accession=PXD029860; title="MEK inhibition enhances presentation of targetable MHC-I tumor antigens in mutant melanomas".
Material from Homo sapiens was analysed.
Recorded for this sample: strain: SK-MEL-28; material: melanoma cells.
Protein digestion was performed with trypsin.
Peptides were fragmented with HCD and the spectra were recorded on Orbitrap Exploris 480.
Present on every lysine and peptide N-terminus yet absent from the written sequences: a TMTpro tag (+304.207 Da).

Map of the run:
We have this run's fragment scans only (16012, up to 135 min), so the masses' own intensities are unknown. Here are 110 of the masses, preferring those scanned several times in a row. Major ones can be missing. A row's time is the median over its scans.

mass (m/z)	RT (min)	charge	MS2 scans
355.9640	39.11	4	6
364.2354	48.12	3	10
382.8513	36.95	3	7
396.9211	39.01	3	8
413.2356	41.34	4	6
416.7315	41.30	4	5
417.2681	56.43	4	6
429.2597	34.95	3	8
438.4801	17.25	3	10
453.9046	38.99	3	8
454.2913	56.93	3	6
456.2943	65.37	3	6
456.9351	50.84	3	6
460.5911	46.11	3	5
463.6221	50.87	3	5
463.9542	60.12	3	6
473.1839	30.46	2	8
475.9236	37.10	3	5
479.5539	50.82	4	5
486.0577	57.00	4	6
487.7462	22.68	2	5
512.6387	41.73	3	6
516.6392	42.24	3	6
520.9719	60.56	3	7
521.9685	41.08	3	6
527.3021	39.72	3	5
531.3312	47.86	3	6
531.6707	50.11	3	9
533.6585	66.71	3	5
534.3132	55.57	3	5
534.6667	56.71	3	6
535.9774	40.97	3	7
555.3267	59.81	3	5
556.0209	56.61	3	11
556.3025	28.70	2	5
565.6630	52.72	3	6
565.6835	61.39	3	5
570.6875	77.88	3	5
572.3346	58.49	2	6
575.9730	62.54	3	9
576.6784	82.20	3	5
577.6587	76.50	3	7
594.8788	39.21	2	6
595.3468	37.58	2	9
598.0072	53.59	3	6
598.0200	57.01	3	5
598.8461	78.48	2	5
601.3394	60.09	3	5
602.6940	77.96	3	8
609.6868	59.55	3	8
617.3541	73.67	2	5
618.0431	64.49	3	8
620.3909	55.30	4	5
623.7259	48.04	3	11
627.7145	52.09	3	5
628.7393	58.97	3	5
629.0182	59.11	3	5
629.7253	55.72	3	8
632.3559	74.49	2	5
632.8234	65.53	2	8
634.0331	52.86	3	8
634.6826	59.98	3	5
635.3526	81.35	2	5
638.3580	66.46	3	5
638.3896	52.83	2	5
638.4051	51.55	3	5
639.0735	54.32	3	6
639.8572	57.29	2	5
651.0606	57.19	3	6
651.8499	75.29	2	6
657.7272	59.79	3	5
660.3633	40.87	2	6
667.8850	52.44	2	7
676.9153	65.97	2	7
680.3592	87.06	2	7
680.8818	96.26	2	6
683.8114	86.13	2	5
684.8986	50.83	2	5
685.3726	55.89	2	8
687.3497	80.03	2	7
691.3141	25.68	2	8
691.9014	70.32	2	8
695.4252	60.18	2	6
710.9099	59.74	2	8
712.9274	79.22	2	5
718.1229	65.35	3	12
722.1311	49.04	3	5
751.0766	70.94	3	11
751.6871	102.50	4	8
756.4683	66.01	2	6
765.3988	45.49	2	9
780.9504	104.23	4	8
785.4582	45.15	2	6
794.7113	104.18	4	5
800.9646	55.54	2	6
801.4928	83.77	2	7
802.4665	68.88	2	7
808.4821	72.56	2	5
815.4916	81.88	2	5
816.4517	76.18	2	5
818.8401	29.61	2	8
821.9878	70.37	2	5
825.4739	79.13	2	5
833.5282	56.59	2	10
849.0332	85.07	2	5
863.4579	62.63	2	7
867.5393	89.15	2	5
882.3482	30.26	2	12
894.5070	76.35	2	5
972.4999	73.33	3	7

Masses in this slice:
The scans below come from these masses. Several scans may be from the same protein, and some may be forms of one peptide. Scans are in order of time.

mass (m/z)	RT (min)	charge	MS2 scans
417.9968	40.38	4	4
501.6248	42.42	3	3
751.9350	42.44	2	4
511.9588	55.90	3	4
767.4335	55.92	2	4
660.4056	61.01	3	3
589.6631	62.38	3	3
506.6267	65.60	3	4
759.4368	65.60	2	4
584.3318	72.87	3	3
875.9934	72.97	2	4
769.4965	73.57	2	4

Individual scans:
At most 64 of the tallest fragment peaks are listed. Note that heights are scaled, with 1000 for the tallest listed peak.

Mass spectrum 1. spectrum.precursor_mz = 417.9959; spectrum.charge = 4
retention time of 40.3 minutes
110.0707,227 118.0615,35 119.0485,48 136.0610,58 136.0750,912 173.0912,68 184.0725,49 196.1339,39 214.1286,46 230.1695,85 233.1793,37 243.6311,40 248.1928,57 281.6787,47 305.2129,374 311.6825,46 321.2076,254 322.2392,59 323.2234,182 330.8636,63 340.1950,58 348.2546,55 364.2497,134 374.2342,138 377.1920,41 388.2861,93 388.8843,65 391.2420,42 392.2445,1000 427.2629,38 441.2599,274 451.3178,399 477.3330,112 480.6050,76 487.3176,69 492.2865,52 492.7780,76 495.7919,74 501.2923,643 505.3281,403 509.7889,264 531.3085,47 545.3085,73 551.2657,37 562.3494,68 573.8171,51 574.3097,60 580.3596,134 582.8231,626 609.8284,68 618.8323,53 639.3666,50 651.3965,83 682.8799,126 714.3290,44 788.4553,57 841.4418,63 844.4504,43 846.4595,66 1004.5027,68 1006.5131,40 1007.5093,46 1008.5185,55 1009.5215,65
Fragment ions: 451.3178: y1 | 580.3596: y2 | 651.3965: y3 | 788.4553: y4 | 501.2923: y6^2 | 582.8231: y7^2 | 388.8843: y7^3 | 639.3666: y8^2 | 392.2445: b1 | 505.3281: b2 | 441.2599: b5^2 | 509.7889: b6^2 | 340.1950: b6^3 | 545.3085: b7^2 | 609.8284: b8^2 | 562.3494: y2-H2O | 281.6787: y2-H2O^2 | 492.2865: y6-H2O^2 | 492.7780: y6-NH3^2 | 573.8171: y7-H2O^2 | 574.3097: y7-NH3^2 | 487.3176: b2-H2O | 364.2497: a1 | 477.3330: a2 | 214.1286: internal GR | 377.1920: internal YGR | 110.0707: imm H | 136.0750: imm Y | 305.2129: tag ion
Rank 1: SLYGRHAEK
Confidence in the match: almost certain, 99%
From: Testis-expressed protein 2 (TEX2, Q8IWB9)

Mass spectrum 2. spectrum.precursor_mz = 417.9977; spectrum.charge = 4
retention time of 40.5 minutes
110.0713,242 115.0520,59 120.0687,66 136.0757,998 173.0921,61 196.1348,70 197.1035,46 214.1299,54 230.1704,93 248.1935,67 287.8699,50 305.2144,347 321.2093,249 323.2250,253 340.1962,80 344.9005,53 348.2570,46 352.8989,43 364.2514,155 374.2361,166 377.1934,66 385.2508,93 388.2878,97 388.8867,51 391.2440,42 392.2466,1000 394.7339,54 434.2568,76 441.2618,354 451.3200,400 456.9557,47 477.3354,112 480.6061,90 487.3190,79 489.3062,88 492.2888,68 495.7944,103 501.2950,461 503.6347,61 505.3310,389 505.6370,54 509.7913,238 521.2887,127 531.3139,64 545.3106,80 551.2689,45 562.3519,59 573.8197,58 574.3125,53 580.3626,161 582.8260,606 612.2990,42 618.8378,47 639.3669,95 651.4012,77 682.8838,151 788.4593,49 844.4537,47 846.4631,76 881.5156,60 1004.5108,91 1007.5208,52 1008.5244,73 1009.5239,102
Same precursor as scan 1 and at about the same time. The peaks in common include that scan's y1, y2, y3, y4, y6^2, y7^2, y7^3 and y8^2.
Fragment ions: 451.3200: y1 | 580.3626: y2 | 651.4012: y3 | 788.4593: y4 | 394.7339: y4^2 | 501.2950: y6^2 | 582.8260: y7^2 | 388.8867: y7^3 | 639.3669: y8^2 | 392.2466: b1 | 505.3310: b2 | 881.5156: b5 | 441.2618: b5^2 | 509.7913: b6^2 | 340.1962: b6^3 | 545.3106: b7^2 | 562.3519: y2-H2O | 492.2888: y6-H2O^2 | 573.8197: y7-H2O^2 | 574.3125: y7-NH3^2 | 487.3190: b2-H2O | 364.2514: a1 | 477.3354: a2 | 214.1299: internal GR | 377.1934: internal YGR | 110.0713: imm H | 136.0757: imm Y | 305.2144: tag ion
Rank 1: SLYGRHAEK
Confidence in the match: almost certain, 99%
From: Testis-expressed protein 2 (TEX2, Q8IWB9)

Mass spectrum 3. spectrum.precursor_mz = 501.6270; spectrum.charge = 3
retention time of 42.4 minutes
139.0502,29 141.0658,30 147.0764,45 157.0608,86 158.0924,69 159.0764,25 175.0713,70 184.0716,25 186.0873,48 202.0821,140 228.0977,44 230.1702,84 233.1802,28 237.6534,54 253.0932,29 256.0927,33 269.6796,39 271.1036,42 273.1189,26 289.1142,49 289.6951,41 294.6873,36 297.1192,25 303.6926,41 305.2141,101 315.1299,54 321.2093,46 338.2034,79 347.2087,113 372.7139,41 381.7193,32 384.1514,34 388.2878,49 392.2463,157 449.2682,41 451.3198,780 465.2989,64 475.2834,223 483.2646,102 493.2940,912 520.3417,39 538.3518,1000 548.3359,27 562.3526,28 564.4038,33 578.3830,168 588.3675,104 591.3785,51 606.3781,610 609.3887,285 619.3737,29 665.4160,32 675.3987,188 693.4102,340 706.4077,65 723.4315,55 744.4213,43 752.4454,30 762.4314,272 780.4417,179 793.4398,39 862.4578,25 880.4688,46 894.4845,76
Fragment ions: 451.3198: y1 | 538.3518: y2 | 269.6796: y2^2 | 609.3887: y3 | 723.4315: y4 | 392.2463: b1 | 493.2940: b2 | 606.3781: b3 | 693.4102: b4 | 780.4417: b5 | 894.4845: b6 | 520.3417: y2-H2O | 591.3785: y3-H2O | 706.4077: y4-NH3 | 793.4398: y5-NH3 | 880.4688: y6-NH3 | 475.2834: b2-H2O | 588.3675: b3-H2O | 675.3987: b4-H2O | 762.4314: b5-H2O | 465.2989: a2 | 578.3830: a3 | 665.4160: a4 | 752.4454: a5 | 141.0658: internal AS-H2O | 147.0764: internal SS-CO | 157.0608: internal SS-H2O | 158.0924: internal NA-CO | 159.0764: internal AS | 175.0713: internal SS | 184.0716: internal SN-H2O | 186.0873: internal NA | 202.0821: internal SN | 271.1036: internal SSN-H2O | 273.1189: internal SNA | 289.1142: internal SSN | 305.2141: tag ion
Rank 1: STISSNASK
Confidence in the match: almost certain, 99%
From: PRELI domain containing protein 3B (PRELID3B, Q9Y3B1)

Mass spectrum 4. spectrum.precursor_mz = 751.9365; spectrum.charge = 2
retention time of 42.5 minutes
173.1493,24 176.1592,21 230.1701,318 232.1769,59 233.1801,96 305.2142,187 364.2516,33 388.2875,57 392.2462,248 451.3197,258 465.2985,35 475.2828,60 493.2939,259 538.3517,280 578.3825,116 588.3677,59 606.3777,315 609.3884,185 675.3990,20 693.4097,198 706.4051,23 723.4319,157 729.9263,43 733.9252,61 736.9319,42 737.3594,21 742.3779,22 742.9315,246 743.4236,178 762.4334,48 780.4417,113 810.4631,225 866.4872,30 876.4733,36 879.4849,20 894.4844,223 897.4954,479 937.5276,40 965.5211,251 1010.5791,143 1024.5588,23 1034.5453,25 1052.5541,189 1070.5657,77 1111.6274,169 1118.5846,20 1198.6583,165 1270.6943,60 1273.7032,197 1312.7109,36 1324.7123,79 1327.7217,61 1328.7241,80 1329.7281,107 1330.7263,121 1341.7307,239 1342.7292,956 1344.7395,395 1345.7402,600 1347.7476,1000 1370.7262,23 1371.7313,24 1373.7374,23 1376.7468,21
The same neutral mass as scan 3, in a different charge state and at about the same time. Recurring here: that scan's b3, b4, b5, b6, y1, y2, y3 and y4.
Fragment ions: 451.3197: y1 | 538.3517: y2 | 609.3884: y3 | 723.4319: y4 | 810.4631: y5 | 897.4954: y6 | 1010.5791: y7 | 1111.6274: y8 | 392.2462: b1 | 493.2939: b2 | 606.3777: b3 | 693.4097: b4 | 780.4417: b5 | 894.4844: b6 | 965.5211: b7 | 1052.5541: b8 | 706.4051: y4-NH3 | 879.4849: y6-H2O | 475.2828: b2-H2O | 588.3677: b3-H2O | 675.3990: b4-H2O | 762.4334: b5-H2O | 876.4733: b6-H2O | 1034.5453: b8-H2O | 364.2516: a1 | 465.2985: a2 | 578.3825: a3 | 866.4872: a6 | 937.5276: a7 | 1024.5588: a8 | 742.9315: p-H2O^2 | 743.4236: p-NH3^2 | 305.2142: tag ion
Rank 1: STISSNASK
Confidence in the match: almost certain, 99%
From: PRELI domain containing protein 3B (PRELID3B, Q9Y3B1)

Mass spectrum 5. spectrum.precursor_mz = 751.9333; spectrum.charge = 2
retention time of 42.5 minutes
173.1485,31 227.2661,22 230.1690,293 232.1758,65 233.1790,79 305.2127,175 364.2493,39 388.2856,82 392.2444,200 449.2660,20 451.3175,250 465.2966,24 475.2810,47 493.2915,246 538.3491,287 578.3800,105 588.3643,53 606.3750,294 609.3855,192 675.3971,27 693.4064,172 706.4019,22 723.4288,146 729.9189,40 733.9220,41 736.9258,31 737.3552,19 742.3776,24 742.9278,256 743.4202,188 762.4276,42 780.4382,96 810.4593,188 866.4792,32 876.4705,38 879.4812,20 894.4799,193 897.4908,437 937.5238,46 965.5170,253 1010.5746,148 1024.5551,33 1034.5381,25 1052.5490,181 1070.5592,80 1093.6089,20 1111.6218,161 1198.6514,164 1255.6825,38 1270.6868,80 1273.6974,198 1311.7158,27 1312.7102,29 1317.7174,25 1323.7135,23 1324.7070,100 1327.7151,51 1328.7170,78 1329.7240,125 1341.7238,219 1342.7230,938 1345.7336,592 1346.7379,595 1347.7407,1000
The same precursor as scan 4 and at about the same time. Recurring here: scan 4's y1, y2, y3, y4, y5, y6, y7 and y8.
Fragment ions: 451.3175: y1 | 538.3491: y2 | 609.3855: y3 | 723.4288: y4 | 810.4593: y5 | 897.4908: y6 | 1010.5746: y7 | 1111.6218: y8 | 392.2444: b1 | 493.2915: b2 | 606.3750: b3 | 693.4064: b4 | 780.4382: b5 | 894.4799: b6 | 965.5170: b7 | 1052.5490: b8 | 706.4019: y4-NH3 | 879.4812: y6-H2O | 1093.6089: y8-H2O | 475.2810: b2-H2O | 588.3643: b3-H2O | 675.3971: b4-H2O | 762.4276: b5-H2O | 876.4705: b6-H2O | 1034.5381: b8-H2O | 364.2493: a1 | 465.2966: a2 | 578.3800: a3 | 937.5238: a7 | 1024.5551: a8 | 742.9278: p-H2O^2 | 743.4202: p-NH3^2 | 305.2127: tag ion
Rank 1: STISSNASK
Confidence in the match: almost certain, 99%
From: PRELI domain containing protein 3B (PRELID3B, Q9Y3B1)

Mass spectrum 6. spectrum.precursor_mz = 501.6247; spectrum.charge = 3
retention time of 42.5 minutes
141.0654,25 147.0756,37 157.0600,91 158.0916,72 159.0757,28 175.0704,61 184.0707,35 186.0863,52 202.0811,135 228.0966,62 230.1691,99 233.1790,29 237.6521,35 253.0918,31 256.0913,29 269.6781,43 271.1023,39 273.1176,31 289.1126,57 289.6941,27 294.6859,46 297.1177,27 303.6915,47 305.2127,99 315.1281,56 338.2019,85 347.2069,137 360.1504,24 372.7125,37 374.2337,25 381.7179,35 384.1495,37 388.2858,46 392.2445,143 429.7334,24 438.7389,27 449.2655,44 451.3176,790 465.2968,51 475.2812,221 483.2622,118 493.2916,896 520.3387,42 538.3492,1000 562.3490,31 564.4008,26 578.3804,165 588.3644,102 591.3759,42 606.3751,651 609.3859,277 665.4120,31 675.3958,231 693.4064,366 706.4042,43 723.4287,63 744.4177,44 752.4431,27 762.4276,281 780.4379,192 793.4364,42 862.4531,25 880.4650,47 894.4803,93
Same neutral mass as scan 5, in a different charge state and at about the same time. Recurring here: scan 5's b3, b4, b5, b6, y1, y2, y3 and y4.
Fragment ions: 451.3176: y1 | 538.3492: y2 | 269.6781: y2^2 | 609.3859: y3 | 723.4287: y4 | 392.2445: b1 | 493.2916: b2 | 606.3751: b3 | 693.4064: b4 | 780.4379: b5 | 894.4803: b6 | 520.3387: y2-H2O | 591.3759: y3-H2O | 706.4042: y4-NH3 | 793.4364: y5-NH3 | 880.4650: y6-NH3 | 475.2812: b2-H2O | 588.3644: b3-H2O | 675.3958: b4-H2O | 762.4276: b5-H2O | 465.2968: a2 | 578.3804: a3 | 665.4120: a4 | 752.4431: a5 | 141.0654: internal AS-H2O | 147.0756: internal SS-CO | 157.0600: internal SS-H2O | 158.0916: internal NA-CO | 159.0757: internal AS | 175.0704: internal SS | 184.0707: internal SN-H2O | 186.0863: internal NA | 202.0811: internal SN | 271.1023: internal SSN-H2O | 273.1176: internal SNA | 289.1126: internal SSN | 360.1504: internal SSNA | 305.2127: tag ion
Rank 1: STISSNASK
Confidence in the match: almost certain, 99%
From: PRELI domain containing protein 3B (PRELID3B, Q9Y3B1)

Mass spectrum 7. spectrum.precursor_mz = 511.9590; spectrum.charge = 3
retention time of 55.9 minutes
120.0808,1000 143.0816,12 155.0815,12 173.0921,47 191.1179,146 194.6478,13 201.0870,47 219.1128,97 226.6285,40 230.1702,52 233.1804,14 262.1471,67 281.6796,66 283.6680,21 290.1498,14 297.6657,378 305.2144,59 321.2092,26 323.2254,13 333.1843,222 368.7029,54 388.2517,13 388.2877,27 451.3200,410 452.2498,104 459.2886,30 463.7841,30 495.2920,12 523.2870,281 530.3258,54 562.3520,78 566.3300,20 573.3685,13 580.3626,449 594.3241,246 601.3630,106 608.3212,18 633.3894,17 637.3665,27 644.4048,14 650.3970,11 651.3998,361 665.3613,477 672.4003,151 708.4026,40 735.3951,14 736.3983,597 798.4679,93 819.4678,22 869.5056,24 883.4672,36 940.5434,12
Fragment ions: 451.3200: y1 | 580.3626: y2 | 651.3998: y3 | 798.4679: y4 | 869.5056: y5 | 940.5434: y6 | 452.2498: b1 | 523.2870: b2 | 594.3241: b3 | 665.3613: b4 | 736.3983: b5 | 883.4672: b6 | 562.3520: y2-H2O | 281.6796: y2-H2O^2 | 633.3894: y3-H2O | 459.2886: b2-CH4SO | 530.3258: b3-CH4SO | 601.3630: b4-CH4SO | 672.4003: b5-CH4SO | 819.4678: b6-CH4SO | 495.2920: a2 | 566.3300: a3 | 637.3665: a4 | 708.4026: a5 | 143.0816: internal AA | 173.0921: internal AE-CO | 191.1179: internal AF-CO | 201.0870: internal AE | 219.1128: internal AF | 290.1498: internal AAF | 120.0808: imm F | 305.2144: tag ion
Rank 1: M(+15.99)AAAAFAEK
Confidence in the match: almost certain, 99%
From: PRELI domain containing protein 3B (PRELID3B, Q9Y3B1)

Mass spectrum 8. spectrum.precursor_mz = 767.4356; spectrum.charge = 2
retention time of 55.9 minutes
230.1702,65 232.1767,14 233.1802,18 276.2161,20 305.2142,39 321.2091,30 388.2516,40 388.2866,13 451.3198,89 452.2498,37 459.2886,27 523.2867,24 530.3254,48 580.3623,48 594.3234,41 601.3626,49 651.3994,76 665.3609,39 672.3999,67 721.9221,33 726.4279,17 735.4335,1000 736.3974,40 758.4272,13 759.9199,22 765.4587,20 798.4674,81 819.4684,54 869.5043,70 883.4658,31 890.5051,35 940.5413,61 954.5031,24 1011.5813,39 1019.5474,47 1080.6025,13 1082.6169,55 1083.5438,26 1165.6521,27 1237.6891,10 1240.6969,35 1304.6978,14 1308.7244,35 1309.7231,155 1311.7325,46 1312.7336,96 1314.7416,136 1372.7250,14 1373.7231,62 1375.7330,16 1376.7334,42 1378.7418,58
Same neutral mass as scan 7, in a different charge state and at about the same time. Recurring here: that scan's b5, b6, y1, y2, y3, y4, y5 and y6.
Fragment ions: 451.3198: y1 | 580.3623: y2 | 651.3994: y3 | 798.4674: y4 | 869.5043: y5 | 940.5413: y6 | 1011.5813: y7 | 1082.6169: y8 | 452.2498: b1 | 523.2867: b2 | 594.3234: b3 | 665.3609: b4 | 736.3974: b5 | 883.4658: b6 | 954.5031: b7 | 1083.5438: b8 | 459.2886: b2-CH4SO | 530.3254: b3-CH4SO | 601.3626: b4-CH4SO | 672.3999: b5-CH4SO | 819.4684: b6-CH4SO | 890.5051: b7-CH4SO | 1019.5474: b8-CH4SO | 735.4335: p-CH4SO^2 | 758.4272: p-H2O^2 | 305.2142: tag ion
Rank 1: M(+15.99)AAAAFAEK
Confidence in the match: almost certain, 99%
From: PRELI domain containing protein 3B (PRELID3B, Q9Y3B1)

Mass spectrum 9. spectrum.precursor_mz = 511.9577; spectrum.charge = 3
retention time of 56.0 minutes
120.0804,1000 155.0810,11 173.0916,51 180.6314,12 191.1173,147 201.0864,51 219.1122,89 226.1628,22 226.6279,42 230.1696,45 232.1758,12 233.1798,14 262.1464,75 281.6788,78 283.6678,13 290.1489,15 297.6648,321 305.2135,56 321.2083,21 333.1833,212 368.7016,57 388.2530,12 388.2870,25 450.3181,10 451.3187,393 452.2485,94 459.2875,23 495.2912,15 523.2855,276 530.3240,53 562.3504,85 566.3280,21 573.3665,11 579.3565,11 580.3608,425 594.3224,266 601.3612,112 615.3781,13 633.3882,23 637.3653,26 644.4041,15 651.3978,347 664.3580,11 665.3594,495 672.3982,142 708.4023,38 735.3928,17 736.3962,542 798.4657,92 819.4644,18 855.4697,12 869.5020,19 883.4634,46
Same precursor as scan 7 and at about the same time. The peaks in common include scan 7's b4, b5, b6, y1, y2, y3, y4 and y5.
Fragment ions: 451.3187: y1 | 226.1628: y1^2 | 580.3608: y2 | 651.3978: y3 | 798.4657: y4 | 869.5020: y5 | 452.2485: b1 | 523.2855: b2 | 594.3224: b3 | 665.3594: b4 | 736.3962: b5 | 883.4634: b6 | 562.3504: y2-H2O | 281.6788: y2-H2O^2 | 633.3882: y3-H2O | 459.2875: b2-CH4SO | 530.3240: b3-CH4SO | 601.3612: b4-CH4SO | 672.3982: b5-CH4SO | 819.4644: b6-CH4SO | 495.2912: a2 | 566.3280: a3 | 637.3653: a4 | 708.4023: a5 | 855.4697: a6 | 173.0916: internal AE-CO | 191.1173: internal AF-CO | 201.0864: internal AE | 219.1122: internal AF | 290.1489: internal AAF | 120.0804: imm F | 305.2135: tag ion
Rank 1: M(+15.99)AAAAFAEK
Confidence in the match: almost certain, 99%
From: PRELI domain containing protein 3B (PRELID3B, Q9Y3B1)

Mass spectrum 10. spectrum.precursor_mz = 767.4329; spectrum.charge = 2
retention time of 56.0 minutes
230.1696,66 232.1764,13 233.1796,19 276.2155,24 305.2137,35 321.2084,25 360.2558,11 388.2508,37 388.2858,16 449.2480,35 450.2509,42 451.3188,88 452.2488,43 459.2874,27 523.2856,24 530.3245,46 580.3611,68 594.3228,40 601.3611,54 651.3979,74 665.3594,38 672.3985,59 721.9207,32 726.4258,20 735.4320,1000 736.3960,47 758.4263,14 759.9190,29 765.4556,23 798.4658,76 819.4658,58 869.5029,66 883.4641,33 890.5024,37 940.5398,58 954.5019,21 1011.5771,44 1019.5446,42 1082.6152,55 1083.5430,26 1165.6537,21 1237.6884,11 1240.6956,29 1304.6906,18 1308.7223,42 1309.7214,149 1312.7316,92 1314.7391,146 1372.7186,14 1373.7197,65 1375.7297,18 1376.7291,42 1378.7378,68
The same neutral mass as scan 9, in a different charge state and at about the same time. Recurring here: that scan's b4, b5, b6, y1, y2, y3, y4 and y5.
Fragment ions: 451.3188: y1 | 580.3611: y2 | 651.3979: y3 | 798.4658: y4 | 869.5029: y5 | 940.5398: y6 | 1011.5771: y7 | 1082.6152: y8 | 452.2488: b1 | 523.2856: b2 | 594.3228: b3 | 665.3594: b4 | 736.3960: b5 | 883.4641: b6 | 954.5019: b7 | 1083.5430: b8 | 459.2874: b2-CH4SO | 530.3245: b3-CH4SO | 601.3611: b4-CH4SO | 672.3985: b5-CH4SO | 819.4658: b6-CH4SO | 890.5024: b7-CH4SO | 1019.5446: b8-CH4SO | 735.4320: p-CH4SO^2 | 758.4263: p-H2O^2 | 305.2137: tag ion
Rank 1: M(+15.99)AAAAFAEK
Confidence in the match: almost certain, 99%
From: PRELI domain containing protein 3B (PRELID3B, Q9Y3B1)

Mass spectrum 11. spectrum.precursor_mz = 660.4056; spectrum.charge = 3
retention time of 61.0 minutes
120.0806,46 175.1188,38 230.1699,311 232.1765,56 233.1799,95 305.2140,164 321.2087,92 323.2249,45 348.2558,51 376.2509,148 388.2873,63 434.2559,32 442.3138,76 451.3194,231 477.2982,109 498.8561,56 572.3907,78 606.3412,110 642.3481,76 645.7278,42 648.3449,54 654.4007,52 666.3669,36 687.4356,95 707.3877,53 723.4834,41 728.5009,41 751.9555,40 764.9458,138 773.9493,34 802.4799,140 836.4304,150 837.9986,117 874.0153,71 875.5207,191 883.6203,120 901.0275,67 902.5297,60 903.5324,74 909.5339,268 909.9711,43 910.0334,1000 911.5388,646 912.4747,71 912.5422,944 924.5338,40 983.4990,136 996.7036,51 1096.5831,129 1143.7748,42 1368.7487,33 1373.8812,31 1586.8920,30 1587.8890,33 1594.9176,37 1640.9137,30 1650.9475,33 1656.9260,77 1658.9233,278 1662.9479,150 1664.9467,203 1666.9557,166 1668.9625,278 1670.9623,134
Fragment ions: 451.3194: y1 | 883.6203: y2 | 442.3138: y2^2 | 996.7036: y3 | 498.8561: y3^2 | 1143.7748: y4 | 572.3907: y4^2 | 687.4356: y6^2 | 751.9555: y7^2 | 802.4799: y8^2 | 376.2509: b1 | 477.2982: b2 | 606.3412: b3 | 707.3877: b4 | 836.4304: b5 | 983.4990: b6 | 1096.5831: b7 | 764.9458: b8^2 | 348.2558: a1 | 654.4007: p-H2O^3 | 120.0806: imm F | 305.2140: tag ion
Rank 1: ATETEFIKK
Confidence in the match: almost certain, 99%
From: Testis-expressed protein 2 (TEX2, Q8IWB9)

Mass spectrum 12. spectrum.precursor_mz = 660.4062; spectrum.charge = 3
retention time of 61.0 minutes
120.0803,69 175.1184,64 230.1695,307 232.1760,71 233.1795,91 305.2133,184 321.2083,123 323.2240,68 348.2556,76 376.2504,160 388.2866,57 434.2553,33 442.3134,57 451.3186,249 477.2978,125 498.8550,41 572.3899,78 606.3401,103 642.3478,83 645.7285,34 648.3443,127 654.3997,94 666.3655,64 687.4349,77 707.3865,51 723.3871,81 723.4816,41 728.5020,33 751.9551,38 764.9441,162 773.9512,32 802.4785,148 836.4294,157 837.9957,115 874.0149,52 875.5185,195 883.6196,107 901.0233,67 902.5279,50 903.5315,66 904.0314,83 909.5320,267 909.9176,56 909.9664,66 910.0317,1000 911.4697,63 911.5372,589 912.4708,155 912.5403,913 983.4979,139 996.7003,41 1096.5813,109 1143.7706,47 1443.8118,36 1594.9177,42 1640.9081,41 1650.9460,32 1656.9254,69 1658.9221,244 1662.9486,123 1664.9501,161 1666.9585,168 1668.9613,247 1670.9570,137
Same precursor as scan 11 and at about the same time. The peaks in common include that scan's y2^2, y3, y3^2, y4, y4^2, y6^2, y7^2 and y8^2.
Fragment ions: 451.3186: y1 | 883.6196: y2 | 442.3134: y2^2 | 996.7003: y3 | 498.8550: y3^2 | 1143.7706: y4 | 572.3899: y4^2 | 687.4349: y6^2 | 751.9551: y7^2 | 802.4785: y8^2 | 376.2504: b1 | 477.2978: b2 | 606.3401: b3 | 707.3865: b4 | 836.4294: b5 | 983.4979: b6 | 1096.5813: b7 | 764.9441: b8^2 | 348.2556: a1 | 654.3997: p-H2O^3 | 120.0803: imm F | 305.2133: tag ion
Rank 1: ATETEFIKK
Confidence in the match: almost certain, 99%
From: Testis-expressed protein 2 (TEX2, Q8IWB9)

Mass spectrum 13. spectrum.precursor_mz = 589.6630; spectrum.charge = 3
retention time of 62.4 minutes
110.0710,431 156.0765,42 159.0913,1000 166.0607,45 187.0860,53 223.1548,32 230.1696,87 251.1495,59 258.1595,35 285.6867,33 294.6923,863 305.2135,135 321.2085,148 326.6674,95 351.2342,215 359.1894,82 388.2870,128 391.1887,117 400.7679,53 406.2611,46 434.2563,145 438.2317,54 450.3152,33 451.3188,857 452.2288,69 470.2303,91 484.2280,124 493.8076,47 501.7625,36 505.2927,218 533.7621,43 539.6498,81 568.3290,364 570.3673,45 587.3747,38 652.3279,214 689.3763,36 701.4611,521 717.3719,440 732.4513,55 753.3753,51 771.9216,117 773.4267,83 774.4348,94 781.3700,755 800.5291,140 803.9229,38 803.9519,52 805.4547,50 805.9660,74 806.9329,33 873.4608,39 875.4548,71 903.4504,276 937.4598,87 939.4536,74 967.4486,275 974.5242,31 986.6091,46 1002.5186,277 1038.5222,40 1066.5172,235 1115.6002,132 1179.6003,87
Fragment ions: 451.3188: y1 | 294.6923: y2^2 | 701.4611: y3 | 351.2342: y3^2 | 800.5291: y4 | 400.7679: y4^2 | 986.6091: y5 | 493.8076: y5^2 | 434.2563: b1 | 505.2927: b2 | 652.3279: b3 | 781.3700: b4 | 967.4486: b5 | 1066.5172: b6 | 1179.6003: b7 | 570.3673: y2-H2O | 717.3719: b4-CH4SO | 903.4504: b5-CH4SO | 1002.5186: b6-CH4SO | 1115.6002: b7-CH4SO | 406.2611: a1 | 753.3753: a4 | 939.4536: a5 | 1038.5222: a6 | 568.3290: p-CH4SO^3 | 223.1548: internal IH-CO | 251.1495: internal IH | 110.0710: imm H | 159.0913: imm W | 305.2135: tag ion
Rank 1: EAM(+15.99)EWVIHK
Confidence in the match: almost certain, 99%
From: PRELI domain containing protein 3B (PRELID3B, Q9Y3B1)

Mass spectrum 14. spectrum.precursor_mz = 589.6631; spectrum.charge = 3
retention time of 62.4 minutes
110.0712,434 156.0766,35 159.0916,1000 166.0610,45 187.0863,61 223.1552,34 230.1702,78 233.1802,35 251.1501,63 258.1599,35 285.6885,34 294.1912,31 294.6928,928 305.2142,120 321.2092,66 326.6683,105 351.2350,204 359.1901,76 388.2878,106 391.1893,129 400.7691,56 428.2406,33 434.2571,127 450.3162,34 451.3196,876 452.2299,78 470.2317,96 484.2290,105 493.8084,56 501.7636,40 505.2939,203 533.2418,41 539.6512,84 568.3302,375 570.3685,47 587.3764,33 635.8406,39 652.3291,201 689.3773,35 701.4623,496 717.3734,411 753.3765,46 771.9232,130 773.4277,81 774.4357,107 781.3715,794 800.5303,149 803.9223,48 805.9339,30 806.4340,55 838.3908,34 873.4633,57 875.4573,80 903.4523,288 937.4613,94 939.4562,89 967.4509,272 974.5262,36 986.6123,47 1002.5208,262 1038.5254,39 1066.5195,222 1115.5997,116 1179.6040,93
The same precursor as scan 13 and at about the same time. The peaks in common include that scan's y1, y2^2, y3, y3^2, y4, y4^2, y5 and y5^2.
Fragment ions: 451.3196: y1 | 294.6928: y2^2 | 701.4623: y3 | 351.2350: y3^2 | 800.5303: y4 | 400.7691: y4^2 | 986.6123: y5 | 493.8084: y5^2 | 434.2571: b1 | 505.2939: b2 | 652.3291: b3 | 781.3715: b4 | 967.4509: b5 | 1066.5195: b6 | 1179.6040: b7 | 570.3685: y2-H2O | 717.3734: b4-CH4SO | 903.4523: b5-CH4SO | 1002.5208: b6-CH4SO | 1115.5997: b7-CH4SO | 753.3765: a4 | 939.4562: a5 | 1038.5254: a6 | 568.3302: p-CH4SO^3 | 223.1552: internal IH-CO | 251.1501: internal IH | 110.0712: imm H | 159.0916: imm W | 305.2142: tag ion
Rank 1: EAM(+15.99)EWVIHK
Confidence in the match: almost certain, 99%
From: PRELI domain containing protein 3B (PRELID3B, Q9Y3B1)

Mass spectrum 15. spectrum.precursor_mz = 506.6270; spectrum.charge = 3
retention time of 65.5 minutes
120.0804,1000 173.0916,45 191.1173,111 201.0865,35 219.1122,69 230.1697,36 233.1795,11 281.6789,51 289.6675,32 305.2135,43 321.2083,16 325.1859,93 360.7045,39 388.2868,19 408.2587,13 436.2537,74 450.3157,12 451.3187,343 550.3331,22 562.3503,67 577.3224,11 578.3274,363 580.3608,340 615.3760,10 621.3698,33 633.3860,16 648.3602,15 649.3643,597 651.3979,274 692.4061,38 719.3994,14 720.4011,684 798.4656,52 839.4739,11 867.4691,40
Compared with scan 10, this peptide measures about 15.99 Da lighter. Shared peaks include scan 10's y1, y2, y3 and y4. Moved by the same mass: that scan's b1 to 436.2537, b3 to 578.3274, b4 to 649.3643, b5 to 720.4011, b6 to 867.4691.
Fragment ions: 451.3187: y1 | 580.3608: y2 | 651.3979: y3 | 798.4656: y4 | 436.2537: b1 | 578.3274: b3 | 649.3643: b4 | 720.4011: b5 | 867.4691: b6 | 562.3503: y2-H2O | 281.6789: y2-H2O^2 | 633.3860: y3-H2O | 408.2587: a1 | 550.3331: a3 | 621.3698: a4 | 692.4061: a5 | 839.4739: a6 | 173.0916: internal AE-CO | 191.1173: internal AF-CO | 201.0865: internal AE | 219.1122: internal AF | 120.0804: imm F | 305.2135: tag ion
Rank 1: MAAAAFAEK
Confidence in the match: almost certain, 99%
From: PRELI domain containing protein 3B (PRELID3B, Q9Y3B1)

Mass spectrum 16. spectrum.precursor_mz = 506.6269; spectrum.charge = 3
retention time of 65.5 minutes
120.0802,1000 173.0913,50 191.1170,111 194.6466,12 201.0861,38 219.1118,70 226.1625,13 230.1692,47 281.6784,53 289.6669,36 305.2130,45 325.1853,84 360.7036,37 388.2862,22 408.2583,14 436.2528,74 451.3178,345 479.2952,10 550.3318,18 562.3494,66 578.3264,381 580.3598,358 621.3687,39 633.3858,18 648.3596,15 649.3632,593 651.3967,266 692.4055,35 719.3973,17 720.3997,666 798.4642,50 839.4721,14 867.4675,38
The same precursor as scan 15 and at about the same time. Shared peaks include that scan's b3, b4, b5, b6, y1, y2, y3 and y4.
Fragment ions: 451.3178: y1 | 226.1625: y1^2 | 580.3598: y2 | 651.3967: y3 | 798.4642: y4 | 436.2528: b1 | 578.3264: b3 | 649.3632: b4 | 720.3997: b5 | 867.4675: b6 | 562.3494: y2-H2O | 281.6784: y2-H2O^2 | 633.3858: y3-H2O | 408.2583: a1 | 479.2952: a2 | 550.3318: a3 | 621.3687: a4 | 692.4055: a5 | 839.4721: a6 | 173.0913: internal AE-CO | 191.1170: internal AF-CO | 201.0861: internal AE | 219.1118: internal AF | 120.0802: imm F | 305.2130: tag ion
Rank 1: MAAAAFAEK
Confidence in the match: almost certain, 99%
From: PRELI domain containing protein 3B (PRELID3B, Q9Y3B1)

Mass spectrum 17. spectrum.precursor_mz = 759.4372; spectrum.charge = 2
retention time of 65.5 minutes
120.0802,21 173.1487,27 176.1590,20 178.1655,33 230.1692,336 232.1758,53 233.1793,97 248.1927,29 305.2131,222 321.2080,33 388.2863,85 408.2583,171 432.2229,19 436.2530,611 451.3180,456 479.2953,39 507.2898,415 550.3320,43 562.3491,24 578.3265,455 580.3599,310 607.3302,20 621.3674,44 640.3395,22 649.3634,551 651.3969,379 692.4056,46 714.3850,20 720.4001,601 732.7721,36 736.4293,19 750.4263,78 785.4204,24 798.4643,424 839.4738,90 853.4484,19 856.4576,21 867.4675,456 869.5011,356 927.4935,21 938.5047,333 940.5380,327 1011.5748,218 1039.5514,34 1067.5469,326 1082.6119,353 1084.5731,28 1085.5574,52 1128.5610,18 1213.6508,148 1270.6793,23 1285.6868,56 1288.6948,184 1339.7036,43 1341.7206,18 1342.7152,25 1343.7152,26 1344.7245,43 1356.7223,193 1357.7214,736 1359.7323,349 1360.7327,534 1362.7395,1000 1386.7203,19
The same neutral mass as scan 15, in a different charge state and at about the same time. Shared peaks include scan 15's b3, b4, b5, b6, y1, y2, y3 and y4.
Fragment ions: 451.3180: y1 | 580.3599: y2 | 651.3969: y3 | 798.4643: y4 | 869.5011: y5 | 940.5380: y6 | 1011.5748: y7 | 1082.6119: y8 | 436.2530: b1 | 507.2898: b2 | 578.3265: b3 | 649.3634: b4 | 720.4001: b5 | 867.4675: b6 | 938.5047: b7 | 1067.5469: b8 | 562.3491: y2-H2O | 408.2583: a1 | 479.2953: a2 | 550.3320: a3 | 621.3674: a4 | 692.4056: a5 | 839.4738: a6 | 1039.5514: a8 | 750.4263: p-H2O^2 | 120.0802: imm F | 305.2131: tag ion
Rank 1: MAAAAFAEK
Confidence in the match: almost certain, 99%
From: PRELI domain containing protein 3B (PRELID3B, Q9Y3B1)

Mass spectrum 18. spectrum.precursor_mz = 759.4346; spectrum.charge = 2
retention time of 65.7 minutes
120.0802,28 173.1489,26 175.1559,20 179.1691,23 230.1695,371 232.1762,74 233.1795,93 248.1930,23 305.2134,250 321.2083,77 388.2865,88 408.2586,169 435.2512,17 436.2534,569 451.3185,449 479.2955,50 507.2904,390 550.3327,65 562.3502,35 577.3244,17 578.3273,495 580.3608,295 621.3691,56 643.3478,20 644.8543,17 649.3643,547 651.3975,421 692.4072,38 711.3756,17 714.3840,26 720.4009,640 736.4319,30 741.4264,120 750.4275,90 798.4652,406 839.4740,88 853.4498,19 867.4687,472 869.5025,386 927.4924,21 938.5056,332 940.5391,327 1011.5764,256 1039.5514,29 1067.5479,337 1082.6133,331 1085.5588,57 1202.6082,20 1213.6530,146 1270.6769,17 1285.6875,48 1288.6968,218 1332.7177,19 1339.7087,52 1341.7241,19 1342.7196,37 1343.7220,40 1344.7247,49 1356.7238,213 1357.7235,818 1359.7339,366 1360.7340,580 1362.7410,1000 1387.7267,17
The same neutral mass as scan 16, in a different charge state and at about the same time. Shared peaks include scan 16's b3, b4, b5, b6, y1, y2, y3 and y4.
Fragment ions: 451.3185: y1 | 580.3608: y2 | 651.3975: y3 | 798.4652: y4 | 869.5025: y5 | 435.2512: y5^2 | 940.5391: y6 | 1011.5764: y7 | 1082.6133: y8 | 436.2534: b1 | 507.2904: b2 | 578.3273: b3 | 649.3643: b4 | 720.4009: b5 | 867.4687: b6 | 938.5056: b7 | 1067.5479: b8 | 562.3502: y2-H2O | 408.2586: a1 | 479.2955: a2 | 550.3327: a3 | 621.3691: a4 | 692.4072: a5 | 839.4740: a6 | 1039.5514: a8 | 750.4275: p-H2O^2 | 120.0802: imm F | 305.2134: tag ion
Rank 1: MAAAAFAEK
Confidence in the match: almost certain, 99%
From: PRELI domain containing protein 3B (PRELID3B, Q9Y3B1)

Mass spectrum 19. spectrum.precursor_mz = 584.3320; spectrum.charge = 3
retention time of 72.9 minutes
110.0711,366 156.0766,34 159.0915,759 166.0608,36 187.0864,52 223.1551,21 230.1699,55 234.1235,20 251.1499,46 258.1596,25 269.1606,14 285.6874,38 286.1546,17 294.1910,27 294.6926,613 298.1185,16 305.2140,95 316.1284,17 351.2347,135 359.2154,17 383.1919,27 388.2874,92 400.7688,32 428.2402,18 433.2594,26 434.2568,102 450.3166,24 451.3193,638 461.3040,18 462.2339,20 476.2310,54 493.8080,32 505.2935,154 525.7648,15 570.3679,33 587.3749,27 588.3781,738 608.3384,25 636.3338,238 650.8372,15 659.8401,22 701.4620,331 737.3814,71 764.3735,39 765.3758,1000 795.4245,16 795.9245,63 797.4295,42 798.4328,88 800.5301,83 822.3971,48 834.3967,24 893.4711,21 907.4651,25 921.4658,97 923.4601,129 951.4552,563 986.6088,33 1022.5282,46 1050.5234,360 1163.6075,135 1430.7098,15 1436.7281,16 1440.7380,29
Relative to scan 13, this peptide measures about 15.99 Da lighter. Shared peaks include that scan's y1, y2^2, y3, y3^2, y4, y4^2, y5 and y5^2. Moved by the same mass: that scan's b3 to 636.3338, b4 to 765.3758, b5 to 951.4552, b6 to 1050.5234, b7 to 1163.6075.
Fragment ions: 451.3193: y1 | 588.3781: y2 | 294.6926: y2^2 | 701.4620: y3 | 351.2347: y3^2 | 800.5301: y4 | 400.7688: y4^2 | 986.6088: y5 | 493.8080: y5^2 | 434.2568: b1 | 505.2935: b2 | 636.3338: b3 | 765.3758: b4 | 951.4552: b5 | 1050.5234: b6 | 1163.6075: b7 | 650.8372: b8^2 | 570.3679: y2-H2O | 608.3384: a3 | 737.3814: a4 | 923.4601: a5 | 1022.5282: a6 | 223.1551: internal IH-CO | 251.1499: internal IH | 258.1596: internal WV-CO | 286.1546: internal WV | 298.1185: internal EW-H2O | 316.1284: internal EW | 110.0711: imm H | 159.0915: imm W | 305.2140: tag ion
Rank 1: EAMEWVIHK
Confidence in the match: almost certain, 99%
From: PRELI domain containing protein 3B (PRELID3B, Q9Y3B1)

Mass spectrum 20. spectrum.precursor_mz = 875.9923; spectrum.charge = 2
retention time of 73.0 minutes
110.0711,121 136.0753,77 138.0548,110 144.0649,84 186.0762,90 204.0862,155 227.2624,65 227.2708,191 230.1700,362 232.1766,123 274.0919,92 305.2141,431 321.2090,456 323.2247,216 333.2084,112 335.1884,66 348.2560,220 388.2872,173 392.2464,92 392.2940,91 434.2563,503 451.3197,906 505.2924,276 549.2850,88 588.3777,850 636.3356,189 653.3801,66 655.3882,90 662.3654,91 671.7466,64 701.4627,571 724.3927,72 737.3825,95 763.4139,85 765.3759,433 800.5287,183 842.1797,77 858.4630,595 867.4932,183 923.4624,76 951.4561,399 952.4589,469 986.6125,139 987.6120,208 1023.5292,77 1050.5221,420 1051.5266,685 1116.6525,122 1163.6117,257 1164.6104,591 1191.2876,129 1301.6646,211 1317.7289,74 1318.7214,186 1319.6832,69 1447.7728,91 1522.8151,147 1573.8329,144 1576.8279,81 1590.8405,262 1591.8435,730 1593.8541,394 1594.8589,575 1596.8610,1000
Same neutral mass as scan 19, in a different charge state and at about the same time. Shared peaks include that scan's b5, b6, b7, y1, y2, y3, y4 and y5.
Fragment ions: 451.3197: y1 | 588.3777: y2 | 701.4627: y3 | 800.5287: y4 | 986.6125: y5 | 1317.7289: y8 | 434.2563: b1 | 505.2924: b2 | 636.3356: b3 | 765.3759: b4 | 951.4561: b5 | 1050.5221: b6 | 1163.6117: b7 | 737.3825: a4 | 923.4624: a5 | 110.0711: imm H | 305.2141: tag ion | 952.4589: b5 isotope
Rank 1: EAMEWVIHK
Confidence in the match: almost certain, 99%
From: PRELI domain containing protein 3B (PRELID3B, Q9Y3B1)

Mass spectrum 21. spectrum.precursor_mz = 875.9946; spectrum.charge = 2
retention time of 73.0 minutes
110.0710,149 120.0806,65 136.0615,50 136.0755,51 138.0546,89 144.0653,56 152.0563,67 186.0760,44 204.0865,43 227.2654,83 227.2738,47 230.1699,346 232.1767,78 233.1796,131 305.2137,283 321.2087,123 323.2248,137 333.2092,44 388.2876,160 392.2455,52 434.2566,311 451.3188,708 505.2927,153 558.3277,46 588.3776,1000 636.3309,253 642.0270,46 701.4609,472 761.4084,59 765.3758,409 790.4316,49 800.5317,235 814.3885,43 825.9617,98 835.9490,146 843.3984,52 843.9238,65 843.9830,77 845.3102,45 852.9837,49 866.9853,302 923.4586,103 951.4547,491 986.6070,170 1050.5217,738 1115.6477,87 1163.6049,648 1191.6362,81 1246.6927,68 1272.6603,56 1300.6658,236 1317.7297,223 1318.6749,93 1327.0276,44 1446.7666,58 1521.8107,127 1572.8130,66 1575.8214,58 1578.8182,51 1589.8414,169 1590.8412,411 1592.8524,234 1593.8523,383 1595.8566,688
The same neutral mass as scan 19, in a different charge state and at about the same time. Recurring here: scan 19's b5, b6, b7, y1, y2, y3, y4 and y5.
Fragment ions: 451.3188: y1 | 588.3776: y2 | 701.4609: y3 | 800.5317: y4 | 986.6070: y5 | 1115.6477: y6 | 558.3277: y6^2 | 1246.6927: y7 | 1317.7297: y8 | 434.2566: b1 | 505.2927: b2 | 636.3309: b3 | 765.3758: b4 | 951.4547: b5 | 1050.5217: b6 | 1163.6049: b7 | 1300.6658: b8 | 923.4586: a5 | 866.9853: p-H2O^2 | 110.0710: imm H | 305.2137: tag ion
Rank 1: EAMEWVIHK
Confidence in the match: almost certain, 99%
From: PRELI domain containing protein 3B (PRELID3B, Q9Y3B1)

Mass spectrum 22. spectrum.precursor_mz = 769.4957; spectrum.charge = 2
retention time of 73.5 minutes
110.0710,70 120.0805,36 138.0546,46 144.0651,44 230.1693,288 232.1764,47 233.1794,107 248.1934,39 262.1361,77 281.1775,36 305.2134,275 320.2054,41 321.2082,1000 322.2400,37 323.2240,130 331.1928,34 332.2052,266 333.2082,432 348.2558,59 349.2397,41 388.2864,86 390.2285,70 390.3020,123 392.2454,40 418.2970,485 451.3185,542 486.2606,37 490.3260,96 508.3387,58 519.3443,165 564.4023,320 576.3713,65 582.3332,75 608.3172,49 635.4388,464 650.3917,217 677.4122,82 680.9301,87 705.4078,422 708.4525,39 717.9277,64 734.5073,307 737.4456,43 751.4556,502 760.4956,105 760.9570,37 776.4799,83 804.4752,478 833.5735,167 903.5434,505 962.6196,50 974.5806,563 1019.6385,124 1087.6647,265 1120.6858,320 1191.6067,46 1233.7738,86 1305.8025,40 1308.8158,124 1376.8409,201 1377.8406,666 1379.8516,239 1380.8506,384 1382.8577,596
Fragment ions: 451.3185: y1 | 564.4023: y2 | 635.4388: y3 | 734.5073: y4 | 833.5735: y5 | 962.6196: y6 | 1019.6385: y7 | 1120.6858: y8 | 418.2970: b1 | 519.3443: b2 | 576.3713: b3 | 705.4078: b4 | 804.4752: b5 | 903.5434: b6 | 974.5806: b7 | 1087.6647: b8 | 390.3020: a1 | 677.4122: a4 | 776.4799: a5 | 305.2134: tag ion
Rank 1: LTGEVVALK
Confidence in the match: almost certain, 99%
From: Cyclin-dependent kinase 2 (CDK2, P24941)

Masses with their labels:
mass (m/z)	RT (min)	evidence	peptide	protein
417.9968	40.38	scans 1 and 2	SLYGRHAEK	TEX2
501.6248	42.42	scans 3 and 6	STISSNASK	PRELID3B
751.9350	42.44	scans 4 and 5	STISSNASK	PRELID3B
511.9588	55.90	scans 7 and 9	M(+15.99)AAAAFAEK	PRELID3B
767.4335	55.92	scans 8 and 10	M(+15.99)AAAAFAEK	PRELID3B
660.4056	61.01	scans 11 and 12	ATETEFIKK	TEX2
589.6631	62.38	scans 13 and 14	EAM(+15.99)EWVIHK	PRELID3B
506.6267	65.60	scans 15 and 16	MAAAAFAEK	PRELID3B
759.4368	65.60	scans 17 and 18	MAAAAFAEK	PRELID3B
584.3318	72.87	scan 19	EAMEWVIHK	PRELID3B
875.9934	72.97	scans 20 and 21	EAMEWVIHK	PRELID3B
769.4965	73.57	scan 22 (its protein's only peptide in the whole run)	LTGEVVALK	CDK2 (rests on one peptide)

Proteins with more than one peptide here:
- Scans 1, 2, 11 and 12: 2 peptides of Testis-expressed protein 2 (TEX2, Q8IWB9). These scans cover residues 3-11 and 1003-1011 of its 1127 residues.
- Scans 3, 4, 5, 6, 7, 8, 9, 10, 13, 14, 15, 16, 17, 18, 19, 20 and 21: 3 peptides of PRELI domain containing protein 3B (PRELID3B, Q9Y3B1). These scans cover residues 147-155, 158-166 and 186-194 of its 194 residues.